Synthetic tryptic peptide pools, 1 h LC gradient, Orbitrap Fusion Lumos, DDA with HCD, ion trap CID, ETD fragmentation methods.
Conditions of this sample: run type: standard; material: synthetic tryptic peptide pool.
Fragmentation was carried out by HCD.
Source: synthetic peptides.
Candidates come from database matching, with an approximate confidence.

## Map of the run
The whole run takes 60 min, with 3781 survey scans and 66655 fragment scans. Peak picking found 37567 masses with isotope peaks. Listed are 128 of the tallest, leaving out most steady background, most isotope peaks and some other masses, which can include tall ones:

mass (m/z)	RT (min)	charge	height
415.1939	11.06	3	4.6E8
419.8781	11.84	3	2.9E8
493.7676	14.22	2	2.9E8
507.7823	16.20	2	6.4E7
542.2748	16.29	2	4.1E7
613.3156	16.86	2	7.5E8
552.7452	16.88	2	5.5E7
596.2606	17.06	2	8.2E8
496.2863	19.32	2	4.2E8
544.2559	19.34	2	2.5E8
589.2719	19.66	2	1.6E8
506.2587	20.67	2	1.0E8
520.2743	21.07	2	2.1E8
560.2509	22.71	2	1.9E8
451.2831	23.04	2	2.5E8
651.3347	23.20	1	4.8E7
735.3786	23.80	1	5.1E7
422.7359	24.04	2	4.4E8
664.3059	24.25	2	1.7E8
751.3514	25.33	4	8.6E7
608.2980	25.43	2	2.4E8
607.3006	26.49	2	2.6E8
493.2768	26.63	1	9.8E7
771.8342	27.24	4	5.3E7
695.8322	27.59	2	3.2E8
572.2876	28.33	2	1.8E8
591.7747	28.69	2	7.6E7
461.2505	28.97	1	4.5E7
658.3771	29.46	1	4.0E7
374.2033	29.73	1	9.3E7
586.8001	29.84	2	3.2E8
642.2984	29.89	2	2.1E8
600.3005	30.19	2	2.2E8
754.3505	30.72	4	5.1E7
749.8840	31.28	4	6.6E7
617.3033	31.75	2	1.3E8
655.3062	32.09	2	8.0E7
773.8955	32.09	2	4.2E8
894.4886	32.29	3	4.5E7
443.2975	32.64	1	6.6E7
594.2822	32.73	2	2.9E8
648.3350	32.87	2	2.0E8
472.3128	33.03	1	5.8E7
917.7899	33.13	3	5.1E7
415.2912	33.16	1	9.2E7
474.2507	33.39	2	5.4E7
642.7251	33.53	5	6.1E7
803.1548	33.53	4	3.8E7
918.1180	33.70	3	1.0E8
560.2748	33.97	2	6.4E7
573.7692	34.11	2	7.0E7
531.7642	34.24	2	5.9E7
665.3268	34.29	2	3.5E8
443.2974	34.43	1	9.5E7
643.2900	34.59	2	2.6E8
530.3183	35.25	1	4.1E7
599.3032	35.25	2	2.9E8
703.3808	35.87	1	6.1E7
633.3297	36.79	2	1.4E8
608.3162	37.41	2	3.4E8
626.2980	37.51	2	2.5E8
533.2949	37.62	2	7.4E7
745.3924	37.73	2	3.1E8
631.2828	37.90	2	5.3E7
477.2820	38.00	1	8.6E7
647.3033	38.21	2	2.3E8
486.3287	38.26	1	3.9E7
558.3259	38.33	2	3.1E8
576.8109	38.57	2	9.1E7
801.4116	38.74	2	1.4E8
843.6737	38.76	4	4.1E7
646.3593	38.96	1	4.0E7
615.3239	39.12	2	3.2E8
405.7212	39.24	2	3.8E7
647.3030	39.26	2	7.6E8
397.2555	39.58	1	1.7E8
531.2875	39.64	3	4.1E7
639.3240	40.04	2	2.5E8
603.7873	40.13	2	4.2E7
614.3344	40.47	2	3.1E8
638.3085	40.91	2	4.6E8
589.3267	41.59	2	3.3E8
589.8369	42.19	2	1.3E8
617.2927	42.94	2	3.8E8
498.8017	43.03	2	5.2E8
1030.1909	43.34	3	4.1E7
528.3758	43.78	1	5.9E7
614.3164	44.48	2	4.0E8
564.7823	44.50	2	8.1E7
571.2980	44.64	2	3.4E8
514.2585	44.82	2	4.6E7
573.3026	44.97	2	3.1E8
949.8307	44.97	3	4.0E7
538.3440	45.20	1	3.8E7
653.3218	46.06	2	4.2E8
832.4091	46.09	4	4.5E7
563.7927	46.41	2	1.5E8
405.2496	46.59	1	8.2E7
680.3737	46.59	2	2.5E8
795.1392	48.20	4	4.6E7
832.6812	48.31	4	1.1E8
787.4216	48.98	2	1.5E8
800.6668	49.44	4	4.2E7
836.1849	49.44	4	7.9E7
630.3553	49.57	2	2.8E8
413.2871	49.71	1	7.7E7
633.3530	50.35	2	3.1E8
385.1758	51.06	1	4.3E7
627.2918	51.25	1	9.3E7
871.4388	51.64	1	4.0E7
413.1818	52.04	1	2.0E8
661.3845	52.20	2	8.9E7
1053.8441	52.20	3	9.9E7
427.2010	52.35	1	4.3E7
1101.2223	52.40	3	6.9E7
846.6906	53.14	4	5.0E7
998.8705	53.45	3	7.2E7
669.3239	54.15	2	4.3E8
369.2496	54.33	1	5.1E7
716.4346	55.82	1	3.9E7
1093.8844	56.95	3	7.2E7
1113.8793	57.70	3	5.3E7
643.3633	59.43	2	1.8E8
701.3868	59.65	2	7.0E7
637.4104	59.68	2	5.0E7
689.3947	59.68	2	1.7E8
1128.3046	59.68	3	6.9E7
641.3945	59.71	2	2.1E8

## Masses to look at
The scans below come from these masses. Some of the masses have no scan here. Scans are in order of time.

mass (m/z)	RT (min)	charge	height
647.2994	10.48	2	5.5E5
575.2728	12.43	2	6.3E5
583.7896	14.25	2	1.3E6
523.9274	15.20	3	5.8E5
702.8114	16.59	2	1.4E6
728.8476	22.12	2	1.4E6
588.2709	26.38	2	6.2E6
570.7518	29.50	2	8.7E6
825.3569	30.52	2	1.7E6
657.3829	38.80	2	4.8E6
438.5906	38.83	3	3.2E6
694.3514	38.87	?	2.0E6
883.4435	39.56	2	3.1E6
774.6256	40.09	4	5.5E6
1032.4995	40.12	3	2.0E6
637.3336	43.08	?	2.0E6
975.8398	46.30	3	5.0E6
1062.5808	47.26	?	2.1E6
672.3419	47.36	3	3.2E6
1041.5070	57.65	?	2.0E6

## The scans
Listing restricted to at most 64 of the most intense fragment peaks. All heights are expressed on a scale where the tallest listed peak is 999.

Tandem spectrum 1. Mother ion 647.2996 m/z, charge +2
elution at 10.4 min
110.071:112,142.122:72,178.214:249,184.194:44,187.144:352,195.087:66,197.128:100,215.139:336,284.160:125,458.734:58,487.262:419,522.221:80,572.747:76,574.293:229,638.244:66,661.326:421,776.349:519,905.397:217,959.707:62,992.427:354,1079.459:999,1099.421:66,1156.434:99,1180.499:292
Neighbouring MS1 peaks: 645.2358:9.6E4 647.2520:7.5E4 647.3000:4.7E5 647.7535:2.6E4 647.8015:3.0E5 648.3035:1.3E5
Peak annotations:
* 487.262 = y4
* 574.293 = y5
* 661.326 = y6
* 776.349 = y7
* 905.397 = y8
* 992.427 = y9
* 1079.459 = y10
* 1180.499 = y11
* 215.139 = b2
* 197.128 = b2-H2O
* 284.160 = b3-H2O
* 187.144 = a2
Matches:
1. ITSSEDSSPSQR, 0.99

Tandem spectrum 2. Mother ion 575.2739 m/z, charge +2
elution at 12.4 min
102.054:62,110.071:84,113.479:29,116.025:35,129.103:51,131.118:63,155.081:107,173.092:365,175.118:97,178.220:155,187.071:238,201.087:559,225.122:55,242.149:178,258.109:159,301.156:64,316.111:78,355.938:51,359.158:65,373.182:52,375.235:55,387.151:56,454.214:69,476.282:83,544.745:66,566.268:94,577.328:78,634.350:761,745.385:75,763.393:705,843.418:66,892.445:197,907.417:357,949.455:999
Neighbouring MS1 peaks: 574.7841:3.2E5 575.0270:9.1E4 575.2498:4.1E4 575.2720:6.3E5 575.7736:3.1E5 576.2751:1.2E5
Peak annotations:
* 175.118 = y1
* 375.235 = y3
* 476.282 = y4
* 577.328 = y5
* 634.350 = y6
* 763.393 = y7
* 892.445 = y8
* 949.455 = y9
* 201.087 = b2
* 258.109 = b3
* 387.151 = b4
* 745.385 = y7-H2O
* 173.092 = a2
* 359.158 = a4
* 566.268 = precursor-H2O²⁺
* 187.071 = int(EG)
* 316.111 = int(EGE)
* 102.054 = Imm-E
Matches:
1. AEGEEGTTTVR, 0.99

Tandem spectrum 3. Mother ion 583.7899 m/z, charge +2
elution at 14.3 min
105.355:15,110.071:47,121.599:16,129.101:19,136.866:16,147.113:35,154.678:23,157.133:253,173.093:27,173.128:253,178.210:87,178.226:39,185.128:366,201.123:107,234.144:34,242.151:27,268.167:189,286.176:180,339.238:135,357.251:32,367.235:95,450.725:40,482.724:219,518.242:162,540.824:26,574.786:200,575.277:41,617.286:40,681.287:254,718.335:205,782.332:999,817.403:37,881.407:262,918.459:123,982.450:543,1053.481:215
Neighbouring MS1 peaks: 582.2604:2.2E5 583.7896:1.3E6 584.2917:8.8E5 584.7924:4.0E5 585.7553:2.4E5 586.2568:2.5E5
Peak annotations:
* 147.113 = y1
* 234.144 = y2
* 681.287 = y6
* 782.332 = y7
* 881.407 = y8
* 982.450 = y9
* 1053.481 = y10
* 185.128 = b2
* 286.176 = b3
* 129.101 = y1-H2O
* 617.286 = y6-CH4SO
* 718.335 = y7-CH4SO
* 817.403 = y8-CH4SO
* 918.459 = y9-CH4SO
* 482.724 = y9-H2O²⁺
* 518.242 = y10-H2O²⁺
* 268.167 = b3-H2O
* 367.235 = b4-H2O
* 157.133 = a2
* 574.786 = precursor-H2O²⁺
* 575.277 = precursor-NH3²⁺
* 173.093 = int(AT)
* 173.128 = int(TV-CO)
* 201.123 = int(TV)
Matches:
1. IATVTGNM(+15.99)ESK, 0.99

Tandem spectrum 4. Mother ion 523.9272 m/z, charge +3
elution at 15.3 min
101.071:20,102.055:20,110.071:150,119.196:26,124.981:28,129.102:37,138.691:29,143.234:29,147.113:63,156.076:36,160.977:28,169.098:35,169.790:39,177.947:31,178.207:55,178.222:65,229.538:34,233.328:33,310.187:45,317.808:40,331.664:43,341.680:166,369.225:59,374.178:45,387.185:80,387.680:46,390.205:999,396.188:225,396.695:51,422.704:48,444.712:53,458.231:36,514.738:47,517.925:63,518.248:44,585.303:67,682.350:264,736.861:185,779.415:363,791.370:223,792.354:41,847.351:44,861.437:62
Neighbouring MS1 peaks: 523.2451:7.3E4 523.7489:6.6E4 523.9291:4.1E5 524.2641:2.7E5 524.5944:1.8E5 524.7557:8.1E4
Peak annotations:
* 369.225 = y3
* 585.303 = y5
* 682.350 = y6
* 341.680 = y6²⁺
* 779.415 = y7
* 390.205 = y7²⁺
* 736.861 = y14²⁺
* 331.664 = b7²⁺
* 791.370 = b8
* 396.188 = b8²⁺
* 444.712 = b9²⁺
* 387.185 = b8-H2O²⁺
* 517.925 = precursor-H2O³⁺
* 518.248 = precursor-NH3³⁺
* 102.055 = Imm-E
* 110.071 = Imm-H
* 387.680 = b8-H2O²⁺+i
* 396.695 = b8²⁺+i
Matches:
1. PPTAGHTEPPSEPPR, 0.90

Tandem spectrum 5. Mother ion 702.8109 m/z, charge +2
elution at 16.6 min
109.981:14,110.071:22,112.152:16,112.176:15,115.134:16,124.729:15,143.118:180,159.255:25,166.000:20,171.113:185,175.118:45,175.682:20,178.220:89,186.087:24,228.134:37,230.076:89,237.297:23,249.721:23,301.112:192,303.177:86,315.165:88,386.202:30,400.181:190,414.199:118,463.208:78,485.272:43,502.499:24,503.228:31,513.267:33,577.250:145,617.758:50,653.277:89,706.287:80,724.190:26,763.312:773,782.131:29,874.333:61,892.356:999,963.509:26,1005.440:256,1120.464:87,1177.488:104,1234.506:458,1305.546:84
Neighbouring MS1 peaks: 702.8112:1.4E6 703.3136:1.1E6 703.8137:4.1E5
Peak annotations:
* 175.118 = y1
* 303.177 = y3
* 463.208 = y4
* 577.250 = y5
* 706.287 = y6
* 763.312 = y7
* 892.356 = y8
* 1005.440 = y9
* 503.228 = y9²⁺
* 1120.464 = y10
* 1177.488 = y11
* 1234.506 = y12
* 617.758 = y12²⁺
* 1305.546 = y13
* 653.277 = y13²⁺
* 171.113 = b2
* 228.134 = b3
* 400.181 = b5
* 513.267 = b6
* 143.118 = a2
* 485.272 = a6
* 186.087 = int(AGG)
* 230.076 = int(GGD)
* 301.112 = int(GEN)
Matches:
1. VAGGDIEGENC(+57.02)GAR, 0.99

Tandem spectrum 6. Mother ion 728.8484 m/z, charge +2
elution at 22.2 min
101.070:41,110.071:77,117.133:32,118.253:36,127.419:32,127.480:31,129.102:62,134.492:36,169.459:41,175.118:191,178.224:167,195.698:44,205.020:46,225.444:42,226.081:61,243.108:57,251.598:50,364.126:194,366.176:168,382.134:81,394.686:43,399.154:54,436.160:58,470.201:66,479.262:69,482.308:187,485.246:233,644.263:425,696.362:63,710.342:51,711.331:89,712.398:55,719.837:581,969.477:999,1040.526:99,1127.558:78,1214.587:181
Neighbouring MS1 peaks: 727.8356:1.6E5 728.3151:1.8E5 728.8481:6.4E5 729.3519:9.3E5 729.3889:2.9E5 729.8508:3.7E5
Peak annotations:
* 175.118 = y1
* 482.308 = y4
* 712.398 = y6
* 969.477 = y8
* 485.246 = y8²⁺
* 1040.526 = y9
* 1127.558 = y10
* 1214.587 = y11
* 243.108 = b2
* 226.081 = b2-NH3
* 470.201 = b5-H2O
* 101.070 = a1
* 719.837 = precursor-H2O²⁺
Matches:
1. QNSSAPC(+57.02)TEPLPR, 0.99

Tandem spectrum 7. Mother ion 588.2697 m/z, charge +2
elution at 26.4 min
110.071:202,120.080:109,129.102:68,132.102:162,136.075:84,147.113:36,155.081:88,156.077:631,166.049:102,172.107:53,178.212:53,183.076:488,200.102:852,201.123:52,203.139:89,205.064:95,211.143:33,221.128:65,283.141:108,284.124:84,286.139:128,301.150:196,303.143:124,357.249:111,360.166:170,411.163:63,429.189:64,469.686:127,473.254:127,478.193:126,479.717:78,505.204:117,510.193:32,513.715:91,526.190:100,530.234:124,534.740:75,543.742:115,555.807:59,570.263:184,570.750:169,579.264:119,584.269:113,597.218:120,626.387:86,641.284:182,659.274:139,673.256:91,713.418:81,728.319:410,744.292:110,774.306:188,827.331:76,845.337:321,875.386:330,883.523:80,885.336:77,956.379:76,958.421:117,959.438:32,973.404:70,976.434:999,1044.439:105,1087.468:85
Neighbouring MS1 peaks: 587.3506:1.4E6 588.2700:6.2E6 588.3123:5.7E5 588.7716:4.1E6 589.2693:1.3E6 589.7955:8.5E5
Peak annotations:
* 132.102 = y1
* 203.139 = y2
* 584.269 = y5
* 641.284 = y6
* 728.319 = y7
* 875.386 = y8
* 976.434 = y9
* 200.102 = b2
* 301.150 = b3
* 973.404 = b9
* 1044.439 = b10
* 958.421 = y9-H2O
* 479.717 = y9-H2O²⁺
* 1087.468 = y10-NH3
* 543.742 = y10-H2O²⁺
* 183.076 = b2-NH3
* 283.141 = b3-H2O
* 284.124 = b3-NH3
* 956.379 = b9-NH3
* 478.193 = b9-H2O²⁺
* 513.715 = b10-H2O²⁺
* 172.107 = a2
* 579.264 = precursor-H2O²⁺
* 411.163 = int(SGHE)
* 429.189 = int(FSGH)
* 110.071 = Imm-H
* 120.080 = Imm-F
* 959.438 = y9-H2O+i
Matches:
1. AQTFSGHEDAL, 0.99

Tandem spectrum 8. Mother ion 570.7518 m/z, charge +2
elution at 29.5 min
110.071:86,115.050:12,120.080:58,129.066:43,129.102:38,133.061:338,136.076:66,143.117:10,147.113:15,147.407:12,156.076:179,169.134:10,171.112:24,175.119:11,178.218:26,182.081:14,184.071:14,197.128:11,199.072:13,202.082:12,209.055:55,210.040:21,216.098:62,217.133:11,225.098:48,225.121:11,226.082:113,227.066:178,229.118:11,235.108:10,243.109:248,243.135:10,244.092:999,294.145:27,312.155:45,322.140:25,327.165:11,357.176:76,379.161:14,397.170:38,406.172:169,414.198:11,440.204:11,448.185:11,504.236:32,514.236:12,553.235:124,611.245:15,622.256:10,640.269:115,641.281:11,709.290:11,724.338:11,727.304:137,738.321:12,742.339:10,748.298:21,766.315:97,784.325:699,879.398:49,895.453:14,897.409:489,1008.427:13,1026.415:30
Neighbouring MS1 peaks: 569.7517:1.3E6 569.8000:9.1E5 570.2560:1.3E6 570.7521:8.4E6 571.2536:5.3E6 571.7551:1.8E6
Peak annotations:
* 156.076 = y1
* 243.109 = y2
* 406.172 = y3
* 553.235 = y4
* 640.269 = y5
* 727.304 = y6
* 784.325 = y7
* 897.409 = y8
* 244.092 = b2
* 357.176 = b3
* 414.198 = b4
* 225.098 = y2-H2O
* 622.256 = y5-H2O
* 709.290 = y6-H2O
* 766.315 = y7-H2O
* 879.398 = y8-H2O
* 440.204 = y8-H2O²⁺
* 504.236 = y9-H2O²⁺
* 226.082 = b2-H2O
* 227.066 = b2-NH3
* 397.170 = b4-NH3
* 216.098 = a2
* 143.117 = int(LG-CO)
* 171.112 = int(LG)
* 235.108 = int(SF)
* 322.140 = int(SSF)
* 379.161 = int(GSSF)
* 110.071 = Imm-H
* 120.080 = Imm-F
* 136.076 = Imm-Y
* 641.281 = y5+i
Matches:
1. DQLGSSFYSH, 0.99

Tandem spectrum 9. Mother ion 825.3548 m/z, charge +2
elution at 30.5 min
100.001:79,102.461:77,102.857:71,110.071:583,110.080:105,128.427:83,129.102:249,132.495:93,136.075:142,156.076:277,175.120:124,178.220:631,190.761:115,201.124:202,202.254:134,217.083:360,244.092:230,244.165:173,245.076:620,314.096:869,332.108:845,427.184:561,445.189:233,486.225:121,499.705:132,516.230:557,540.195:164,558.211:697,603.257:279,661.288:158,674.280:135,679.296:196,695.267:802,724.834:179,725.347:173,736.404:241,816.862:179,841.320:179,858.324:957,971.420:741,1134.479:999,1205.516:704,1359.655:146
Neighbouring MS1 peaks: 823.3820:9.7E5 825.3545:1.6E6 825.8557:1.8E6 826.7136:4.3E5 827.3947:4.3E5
Peak annotations:
* 156.076 = y1
* 558.211 = y4
* 695.267 = y5
* 858.324 = y6
* 971.420 = y7
* 1134.479 = y8
* 1205.516 = y9
* 603.257 = y9²⁺
* 245.076 = b2
* 332.108 = b3
* 445.189 = b4
* 516.230 = b5
* 679.296 = b6
* 540.195 = y4-H2O
* 841.320 = y6-NH3
* 314.096 = b3-H2O
* 427.184 = b4-H2O
* 661.288 = b6-H2O
* 217.083 = a2
* 201.124 = int(SL)
* 110.071 = Imm-H
* 136.075 = Imm-Y
Matches:
1. DESLAYIYHC(+57.02)QNH, 0.99

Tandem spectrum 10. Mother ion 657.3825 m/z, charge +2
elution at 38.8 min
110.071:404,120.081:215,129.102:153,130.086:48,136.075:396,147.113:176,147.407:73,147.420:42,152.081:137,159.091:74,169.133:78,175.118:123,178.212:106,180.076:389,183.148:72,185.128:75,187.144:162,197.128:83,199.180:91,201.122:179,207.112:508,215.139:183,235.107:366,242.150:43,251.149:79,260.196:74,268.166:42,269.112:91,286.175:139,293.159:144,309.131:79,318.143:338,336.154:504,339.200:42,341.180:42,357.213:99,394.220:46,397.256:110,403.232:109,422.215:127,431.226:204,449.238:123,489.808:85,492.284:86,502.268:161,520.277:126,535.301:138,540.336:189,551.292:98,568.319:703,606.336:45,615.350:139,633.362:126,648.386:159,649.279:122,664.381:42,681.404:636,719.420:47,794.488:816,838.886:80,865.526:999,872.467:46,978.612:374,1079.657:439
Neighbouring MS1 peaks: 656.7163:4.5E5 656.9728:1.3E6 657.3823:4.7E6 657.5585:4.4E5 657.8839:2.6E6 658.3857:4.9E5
Peak annotations:
* 147.113 = y1
* 260.196 = y2
* 397.256 = y3
* 568.319 = y5
* 681.404 = y6
* 794.488 = y7
* 865.526 = y8
* 978.612 = y9
* 489.808 = y9²⁺
* 1079.657 = y10
* 540.336 = y10²⁺
* 235.107 = b2
* 336.154 = b3
* 449.238 = b4
* 520.277 = b5
* 633.362 = b6
* 129.102 = y1-H2O
* 130.086 = y1-NH3
* 551.292 = y5-NH3
* 664.381 = y6-NH3
* 318.143 = b3-H2O
* 431.226 = b4-H2O
* 502.268 = b5-H2O
* 615.350 = b6-H2O
* 207.112 = a2
* 492.284 = a5
* 648.386 = precursor-H2O²⁺
* 185.128 = int(LA)
* 187.144 = int(TL-CO)
* 197.128 = int(TL-H2O)
* 215.139 = int(TL)
* 251.149 = int(HL)
* 268.166 = int(TLA-H2O)
* 286.175 = int(TLA)
* 309.131 = int(GNH)
* 422.215 = int(LGNH)
* 110.071 = Imm-H
* 136.075 = Imm-Y
Matches:
1. AYTLALLGNHLK, 0.99

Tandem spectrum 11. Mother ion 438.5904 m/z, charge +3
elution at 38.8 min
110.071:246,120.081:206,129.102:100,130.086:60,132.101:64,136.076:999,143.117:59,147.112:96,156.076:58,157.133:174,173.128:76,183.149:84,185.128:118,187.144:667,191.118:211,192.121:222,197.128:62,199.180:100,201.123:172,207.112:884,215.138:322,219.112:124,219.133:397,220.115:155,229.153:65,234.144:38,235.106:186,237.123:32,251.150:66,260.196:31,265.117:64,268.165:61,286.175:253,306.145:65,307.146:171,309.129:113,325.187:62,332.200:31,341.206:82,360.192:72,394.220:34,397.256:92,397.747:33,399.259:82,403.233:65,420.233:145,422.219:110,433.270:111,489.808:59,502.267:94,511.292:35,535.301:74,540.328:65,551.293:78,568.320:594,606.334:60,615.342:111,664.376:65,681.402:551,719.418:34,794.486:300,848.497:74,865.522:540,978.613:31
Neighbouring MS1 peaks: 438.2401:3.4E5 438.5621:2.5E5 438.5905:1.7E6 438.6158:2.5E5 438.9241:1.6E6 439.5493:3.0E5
The same neutral mass as scan 10, at another charge and at about the same time. Shared peaks include scan 10's y3, y5, y6, y7, y8, y9, y9²⁺ and y10²⁺.
Peak annotations:
* 147.112 = y1
* 260.196 = y2
* 397.256 = y3
* 511.292 = y4
* 568.320 = y5
* 681.402 = y6
* 341.206 = y6²⁺
* 794.486 = y7
* 397.747 = y7²⁺
* 865.522 = y8
* 433.270 = y8²⁺
* 978.613 = y9
* 489.808 = y9²⁺
* 540.328 = y10²⁺
* 235.106 = b2
* 129.102 = y1-H2O
* 130.086 = y1-NH3
* 551.293 = y5-NH3
* 664.376 = y6-NH3
* 848.497 = y8-NH3
* 502.267 = b5-H2O
* 615.342 = b6-H2O
* 207.112 = a2
* 157.133 = int(LA-CO)
* 185.128 = int(LA)
* 187.144 = int(TL-CO)
* 197.128 = int(TL-H2O)
* 215.138 = int(TL)
* 237.123 = int(YT-CO)
* 251.150 = int(HL)
* 265.117 = int(YT)
* 268.165 = int(TLA-H2O)
* 286.175 = int(TLA)
* 309.129 = int(GNH)
* 399.259 = int(TLAL)
* 422.219 = int(LGNH)
* 110.071 = Imm-H
* 136.076 = Imm-Y
Matches:
1. AYTLALLGNHLK, 0.99

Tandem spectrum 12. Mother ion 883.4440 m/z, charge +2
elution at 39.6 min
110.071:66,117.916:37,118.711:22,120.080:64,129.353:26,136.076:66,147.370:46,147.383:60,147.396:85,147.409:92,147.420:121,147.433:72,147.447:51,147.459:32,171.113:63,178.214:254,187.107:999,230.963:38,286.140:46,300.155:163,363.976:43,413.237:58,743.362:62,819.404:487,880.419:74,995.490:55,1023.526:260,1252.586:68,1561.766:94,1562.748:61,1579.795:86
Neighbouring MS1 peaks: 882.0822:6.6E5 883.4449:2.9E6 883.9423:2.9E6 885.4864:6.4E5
Peak annotations:
* 187.107 = y2
* 743.362 = y8
* 880.419 = y9
* 1252.586 = y12
* 171.113 = b2
* 300.155 = b3
* 413.237 = b4
* 1023.526 = b9
* 1579.795 = b15
* 1561.766 = b15-H2O
* 1562.748 = b15-NH3
* 286.140 = int(VAD)
* 110.071 = Imm-H
Matches:
1. LGELTMQLHPVADSSPA, 0.90

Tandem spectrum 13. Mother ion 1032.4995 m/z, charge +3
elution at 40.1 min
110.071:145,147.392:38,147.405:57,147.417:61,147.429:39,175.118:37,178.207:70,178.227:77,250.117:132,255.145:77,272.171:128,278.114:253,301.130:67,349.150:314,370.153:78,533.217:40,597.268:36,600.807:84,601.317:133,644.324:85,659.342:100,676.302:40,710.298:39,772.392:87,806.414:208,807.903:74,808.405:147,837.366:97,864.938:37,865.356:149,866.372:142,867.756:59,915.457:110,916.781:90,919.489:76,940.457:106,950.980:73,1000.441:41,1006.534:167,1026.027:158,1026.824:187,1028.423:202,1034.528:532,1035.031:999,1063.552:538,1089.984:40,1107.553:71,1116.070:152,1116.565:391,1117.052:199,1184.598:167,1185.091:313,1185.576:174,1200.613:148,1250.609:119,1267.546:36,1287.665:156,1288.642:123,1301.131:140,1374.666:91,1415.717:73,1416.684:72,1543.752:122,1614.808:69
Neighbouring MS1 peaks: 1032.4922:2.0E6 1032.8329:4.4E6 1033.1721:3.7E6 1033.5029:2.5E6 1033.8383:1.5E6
Peak annotations:
* 175.118 = y1
* 272.171 = y2
* 659.342 = y7
* 806.414 = y8
* 919.489 = y9
* 1006.534 = y10
* 1063.552 = y11
* 1200.613 = y12
* 600.807 = y12²⁺
* 1287.665 = y13
* 644.324 = y13²⁺
* 1415.717 = y14
* 1543.752 = y16
* 772.392 = y16²⁺
* 1614.808 = y17
* 807.903 = y17²⁺
* 1034.528 = y22²⁺
* 1116.070 = y23²⁺
* 1184.598 = y24²⁺
* 278.114 = b2
* 349.150 = b3
* 597.268 = b5
* 865.356 = b7
* 1028.423 = b8
* 1267.546 = b11
* 255.145 = y2-NH3
* 1026.027 = y22-NH3²⁺
* 1107.553 = y23-NH3²⁺
* 710.298 = b6-H2O
* 676.302 = b12-NH3²⁺
* 250.117 = a2
* 837.366 = a7
* 1000.441 = a8
* 1026.824 = precursor-NH3³⁺
* 301.130 = int(HY)
* 370.153 = int(TMH)
* 533.217 = int(TMHY)
* 110.071 = Imm-H
* 866.372 = b7+i
* 1035.031 = y22²⁺+i
* 1116.565 = y23²⁺+i
* 1117.052 = y23²⁺+2i
* 1185.091 = y24²⁺+i
* 1185.576 = y24²⁺+2i
Matches:
1. NYAFTMHYPAATLAGAQSHGSIFSGTAAPR, 0.99

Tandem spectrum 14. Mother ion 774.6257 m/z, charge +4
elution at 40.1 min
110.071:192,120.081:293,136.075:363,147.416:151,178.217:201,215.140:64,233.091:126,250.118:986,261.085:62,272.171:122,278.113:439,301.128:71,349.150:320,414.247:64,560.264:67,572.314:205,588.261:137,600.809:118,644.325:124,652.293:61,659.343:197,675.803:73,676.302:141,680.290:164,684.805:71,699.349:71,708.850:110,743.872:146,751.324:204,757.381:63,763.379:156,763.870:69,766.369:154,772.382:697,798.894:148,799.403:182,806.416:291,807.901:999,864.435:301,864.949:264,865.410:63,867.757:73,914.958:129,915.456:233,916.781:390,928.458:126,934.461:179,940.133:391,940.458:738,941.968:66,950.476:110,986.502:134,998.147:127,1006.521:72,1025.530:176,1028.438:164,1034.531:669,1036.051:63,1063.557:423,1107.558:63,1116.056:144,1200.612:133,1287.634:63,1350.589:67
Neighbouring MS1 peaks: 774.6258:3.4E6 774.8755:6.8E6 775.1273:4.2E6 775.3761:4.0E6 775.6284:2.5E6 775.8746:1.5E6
The same neutral mass as scan 13, at another charge and at about the same time. The peaks in common include that scan's y11, y12, y12²⁺, y13²⁺, y16²⁺, y17²⁺, y22²⁺ and y23²⁺.
Peak annotations:
* 272.171 = y2
* 414.247 = y4
* 572.314 = y6
* 659.343 = y7
* 806.416 = y8
* 1006.521 = y10
* 1063.557 = y11
* 1200.612 = y12
* 600.809 = y12²⁺
* 1287.634 = y13
* 644.325 = y13²⁺
* 743.872 = y15²⁺
* 772.382 = y16²⁺
* 807.901 = y17²⁺
* 864.435 = y18²⁺
* 914.958 = y19²⁺
* 950.476 = y20²⁺
* 1034.531 = y22²⁺
* 1116.056 = y23²⁺
* 940.133 = y28³⁺
* 278.113 = b2
* 349.150 = b3
* 1028.438 = b8
* 684.805 = b12²⁺
* 699.349 = y14-H2O²⁺
* 763.379 = y16-H2O²⁺
* 763.870 = y16-NH3²⁺
* 798.894 = y17-H2O²⁺
* 941.968 = y20-NH3²⁺
* 1025.530 = y22-H2O²⁺
* 1107.558 = y23-NH3²⁺
* 261.085 = b2-NH3
* 1350.589 = b12-H2O
* 675.803 = b12-H2O²⁺
* 676.302 = b12-NH3²⁺
* 250.118 = a2
* 215.140 = int(TL)
* 233.091 = int(TM)
* 301.128 = int(HY)
* 110.071 = Imm-H
* 120.081 = Imm-F
* 136.075 = Imm-Y
* 799.403 = y17-H2O²⁺+i
* 864.949 = y18²⁺+i
* 915.456 = y19²⁺+i
* 940.458 = y28³⁺+i
Matches:
1. NYAFTMHYPAATLAGAQSHGSIFSGTAAPR, 0.99

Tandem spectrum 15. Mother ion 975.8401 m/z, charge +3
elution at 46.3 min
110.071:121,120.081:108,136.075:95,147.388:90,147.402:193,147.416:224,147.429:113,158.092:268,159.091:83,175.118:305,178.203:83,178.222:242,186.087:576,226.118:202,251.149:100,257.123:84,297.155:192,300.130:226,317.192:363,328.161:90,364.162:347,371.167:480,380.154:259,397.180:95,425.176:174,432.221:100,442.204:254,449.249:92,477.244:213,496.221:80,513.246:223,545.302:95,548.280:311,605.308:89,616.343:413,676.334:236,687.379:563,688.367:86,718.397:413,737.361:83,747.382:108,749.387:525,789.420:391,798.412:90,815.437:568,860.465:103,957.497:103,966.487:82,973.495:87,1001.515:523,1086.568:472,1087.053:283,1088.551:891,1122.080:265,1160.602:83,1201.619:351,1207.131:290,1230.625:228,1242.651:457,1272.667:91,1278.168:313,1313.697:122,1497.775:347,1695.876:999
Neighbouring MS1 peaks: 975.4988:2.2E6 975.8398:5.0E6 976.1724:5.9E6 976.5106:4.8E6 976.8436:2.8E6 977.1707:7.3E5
Peak annotations:
* 175.118 = y1
* 317.192 = y3
* 432.221 = y4
* 545.302 = y5
* 616.343 = y6
* 687.379 = y7
* 815.437 = y8
* 1001.515 = y9
* 1088.551 = y10
* 1201.619 = y11
* 1272.667 = y12
* 1497.775 = y15
* 749.387 = y15²⁺
* 1695.876 = y17
* 1086.568 = y21²⁺
* 1122.080 = y22²⁺
* 1207.131 = y24²⁺
* 1242.651 = y25²⁺
* 1278.168 = y26²⁺
* 1313.697 = y27²⁺
* 186.087 = b2
* 300.130 = b3
* 371.167 = b4
* 442.204 = b5
* 513.246 = b6
* 1230.625 = b13
* 798.412 = y8-NH3
* 425.176 = b5-NH3
* 496.221 = b6-NH3
* 737.361 = b9-NH3
* 158.092 = a2
* 226.118 = int(PGA)
* 251.149 = int(HI)
* 257.123 = int(ANA)
* 297.155 = int(PGAA)
* 328.161 = int(ANAA)
* 364.162 = int(PEH)
* 449.249 = int(HIPT)
* 477.244 = int(PEHI)
* 110.071 = Imm-H
* 159.091 = Imm-W
* 1087.053 = y21²⁺+i
Matches:
1. NANAAAGLAPEHIPTPGAALSWQAAIDAAR, 0.99

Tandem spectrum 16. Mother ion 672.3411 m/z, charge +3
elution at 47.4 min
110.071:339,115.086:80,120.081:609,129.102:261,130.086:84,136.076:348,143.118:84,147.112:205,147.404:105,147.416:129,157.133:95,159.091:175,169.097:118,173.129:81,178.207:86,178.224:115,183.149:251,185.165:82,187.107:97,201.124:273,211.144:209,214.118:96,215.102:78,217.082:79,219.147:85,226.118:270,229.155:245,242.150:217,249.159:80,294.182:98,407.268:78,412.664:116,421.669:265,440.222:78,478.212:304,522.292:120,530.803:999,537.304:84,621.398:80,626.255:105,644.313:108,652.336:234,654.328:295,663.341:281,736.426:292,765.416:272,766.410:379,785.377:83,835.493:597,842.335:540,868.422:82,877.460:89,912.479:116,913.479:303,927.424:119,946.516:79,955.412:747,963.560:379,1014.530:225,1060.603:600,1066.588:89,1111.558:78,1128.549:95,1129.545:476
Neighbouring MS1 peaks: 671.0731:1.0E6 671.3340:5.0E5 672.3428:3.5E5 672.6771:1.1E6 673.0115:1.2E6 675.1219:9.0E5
Peak annotations:
* 147.112 = y1
* 294.182 = y2
* 407.268 = y3
* 621.398 = y5
* 736.426 = y6
* 835.493 = y7
* 963.560 = y8
* 1060.603 = y9
* 530.803 = y9²⁺
* 626.255 = b5
* 842.335 = b7
* 421.669 = b7²⁺
* 955.412 = b8
* 478.212 = b8²⁺
* 129.102 = y1-H2O
* 130.086 = y1-NH3
* 946.516 = y8-NH3
* 522.292 = y9-NH3²⁺
* 412.664 = b7-H2O²⁺
* 927.424 = a8
* 183.149 = int(LP-CO)
* 187.107 = int(VD-CO)
* 211.144 = int(LP)
* 215.102 = int(VD)
* 217.082 = int(SE)
* 226.118 = int(PQ)
* 110.071 = Imm-H
* 120.081 = Imm-F
Matches:
1. PEDHFSELPQVDTILFK, 0.99

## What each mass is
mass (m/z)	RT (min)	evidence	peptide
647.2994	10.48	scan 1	ITSSEDSSPSQR
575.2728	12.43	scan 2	AEGEEGTTTVR
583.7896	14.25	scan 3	IATVTGNM(+15.99)ESK
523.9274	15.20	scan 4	PPTAGHTEPPSEPPR
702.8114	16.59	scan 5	VAGGDIEGENC(+57.02)GAR
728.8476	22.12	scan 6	QNSSAPC(+57.02)TEPLPR
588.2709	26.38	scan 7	AQTFSGHEDAL
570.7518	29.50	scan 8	DQLGSSFYSH
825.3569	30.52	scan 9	DESLAYIYHC(+57.02)QNH
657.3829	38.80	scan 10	AYTLALLGNHLK
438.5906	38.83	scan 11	AYTLALLGNHLK
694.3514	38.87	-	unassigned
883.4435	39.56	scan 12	LGELTMQLHPVADSSPA
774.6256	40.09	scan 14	NYAFTMHYPAATLAGAQSHGSIFSGTAAPR
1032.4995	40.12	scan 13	NYAFTMHYPAATLAGAQSHGSIFSGTAAPR
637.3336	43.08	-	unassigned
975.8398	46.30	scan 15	NANAAAGLAPEHIPTPGAALSWQAAIDAAR
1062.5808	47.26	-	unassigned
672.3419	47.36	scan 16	PEDHFSELPQVDTILFK
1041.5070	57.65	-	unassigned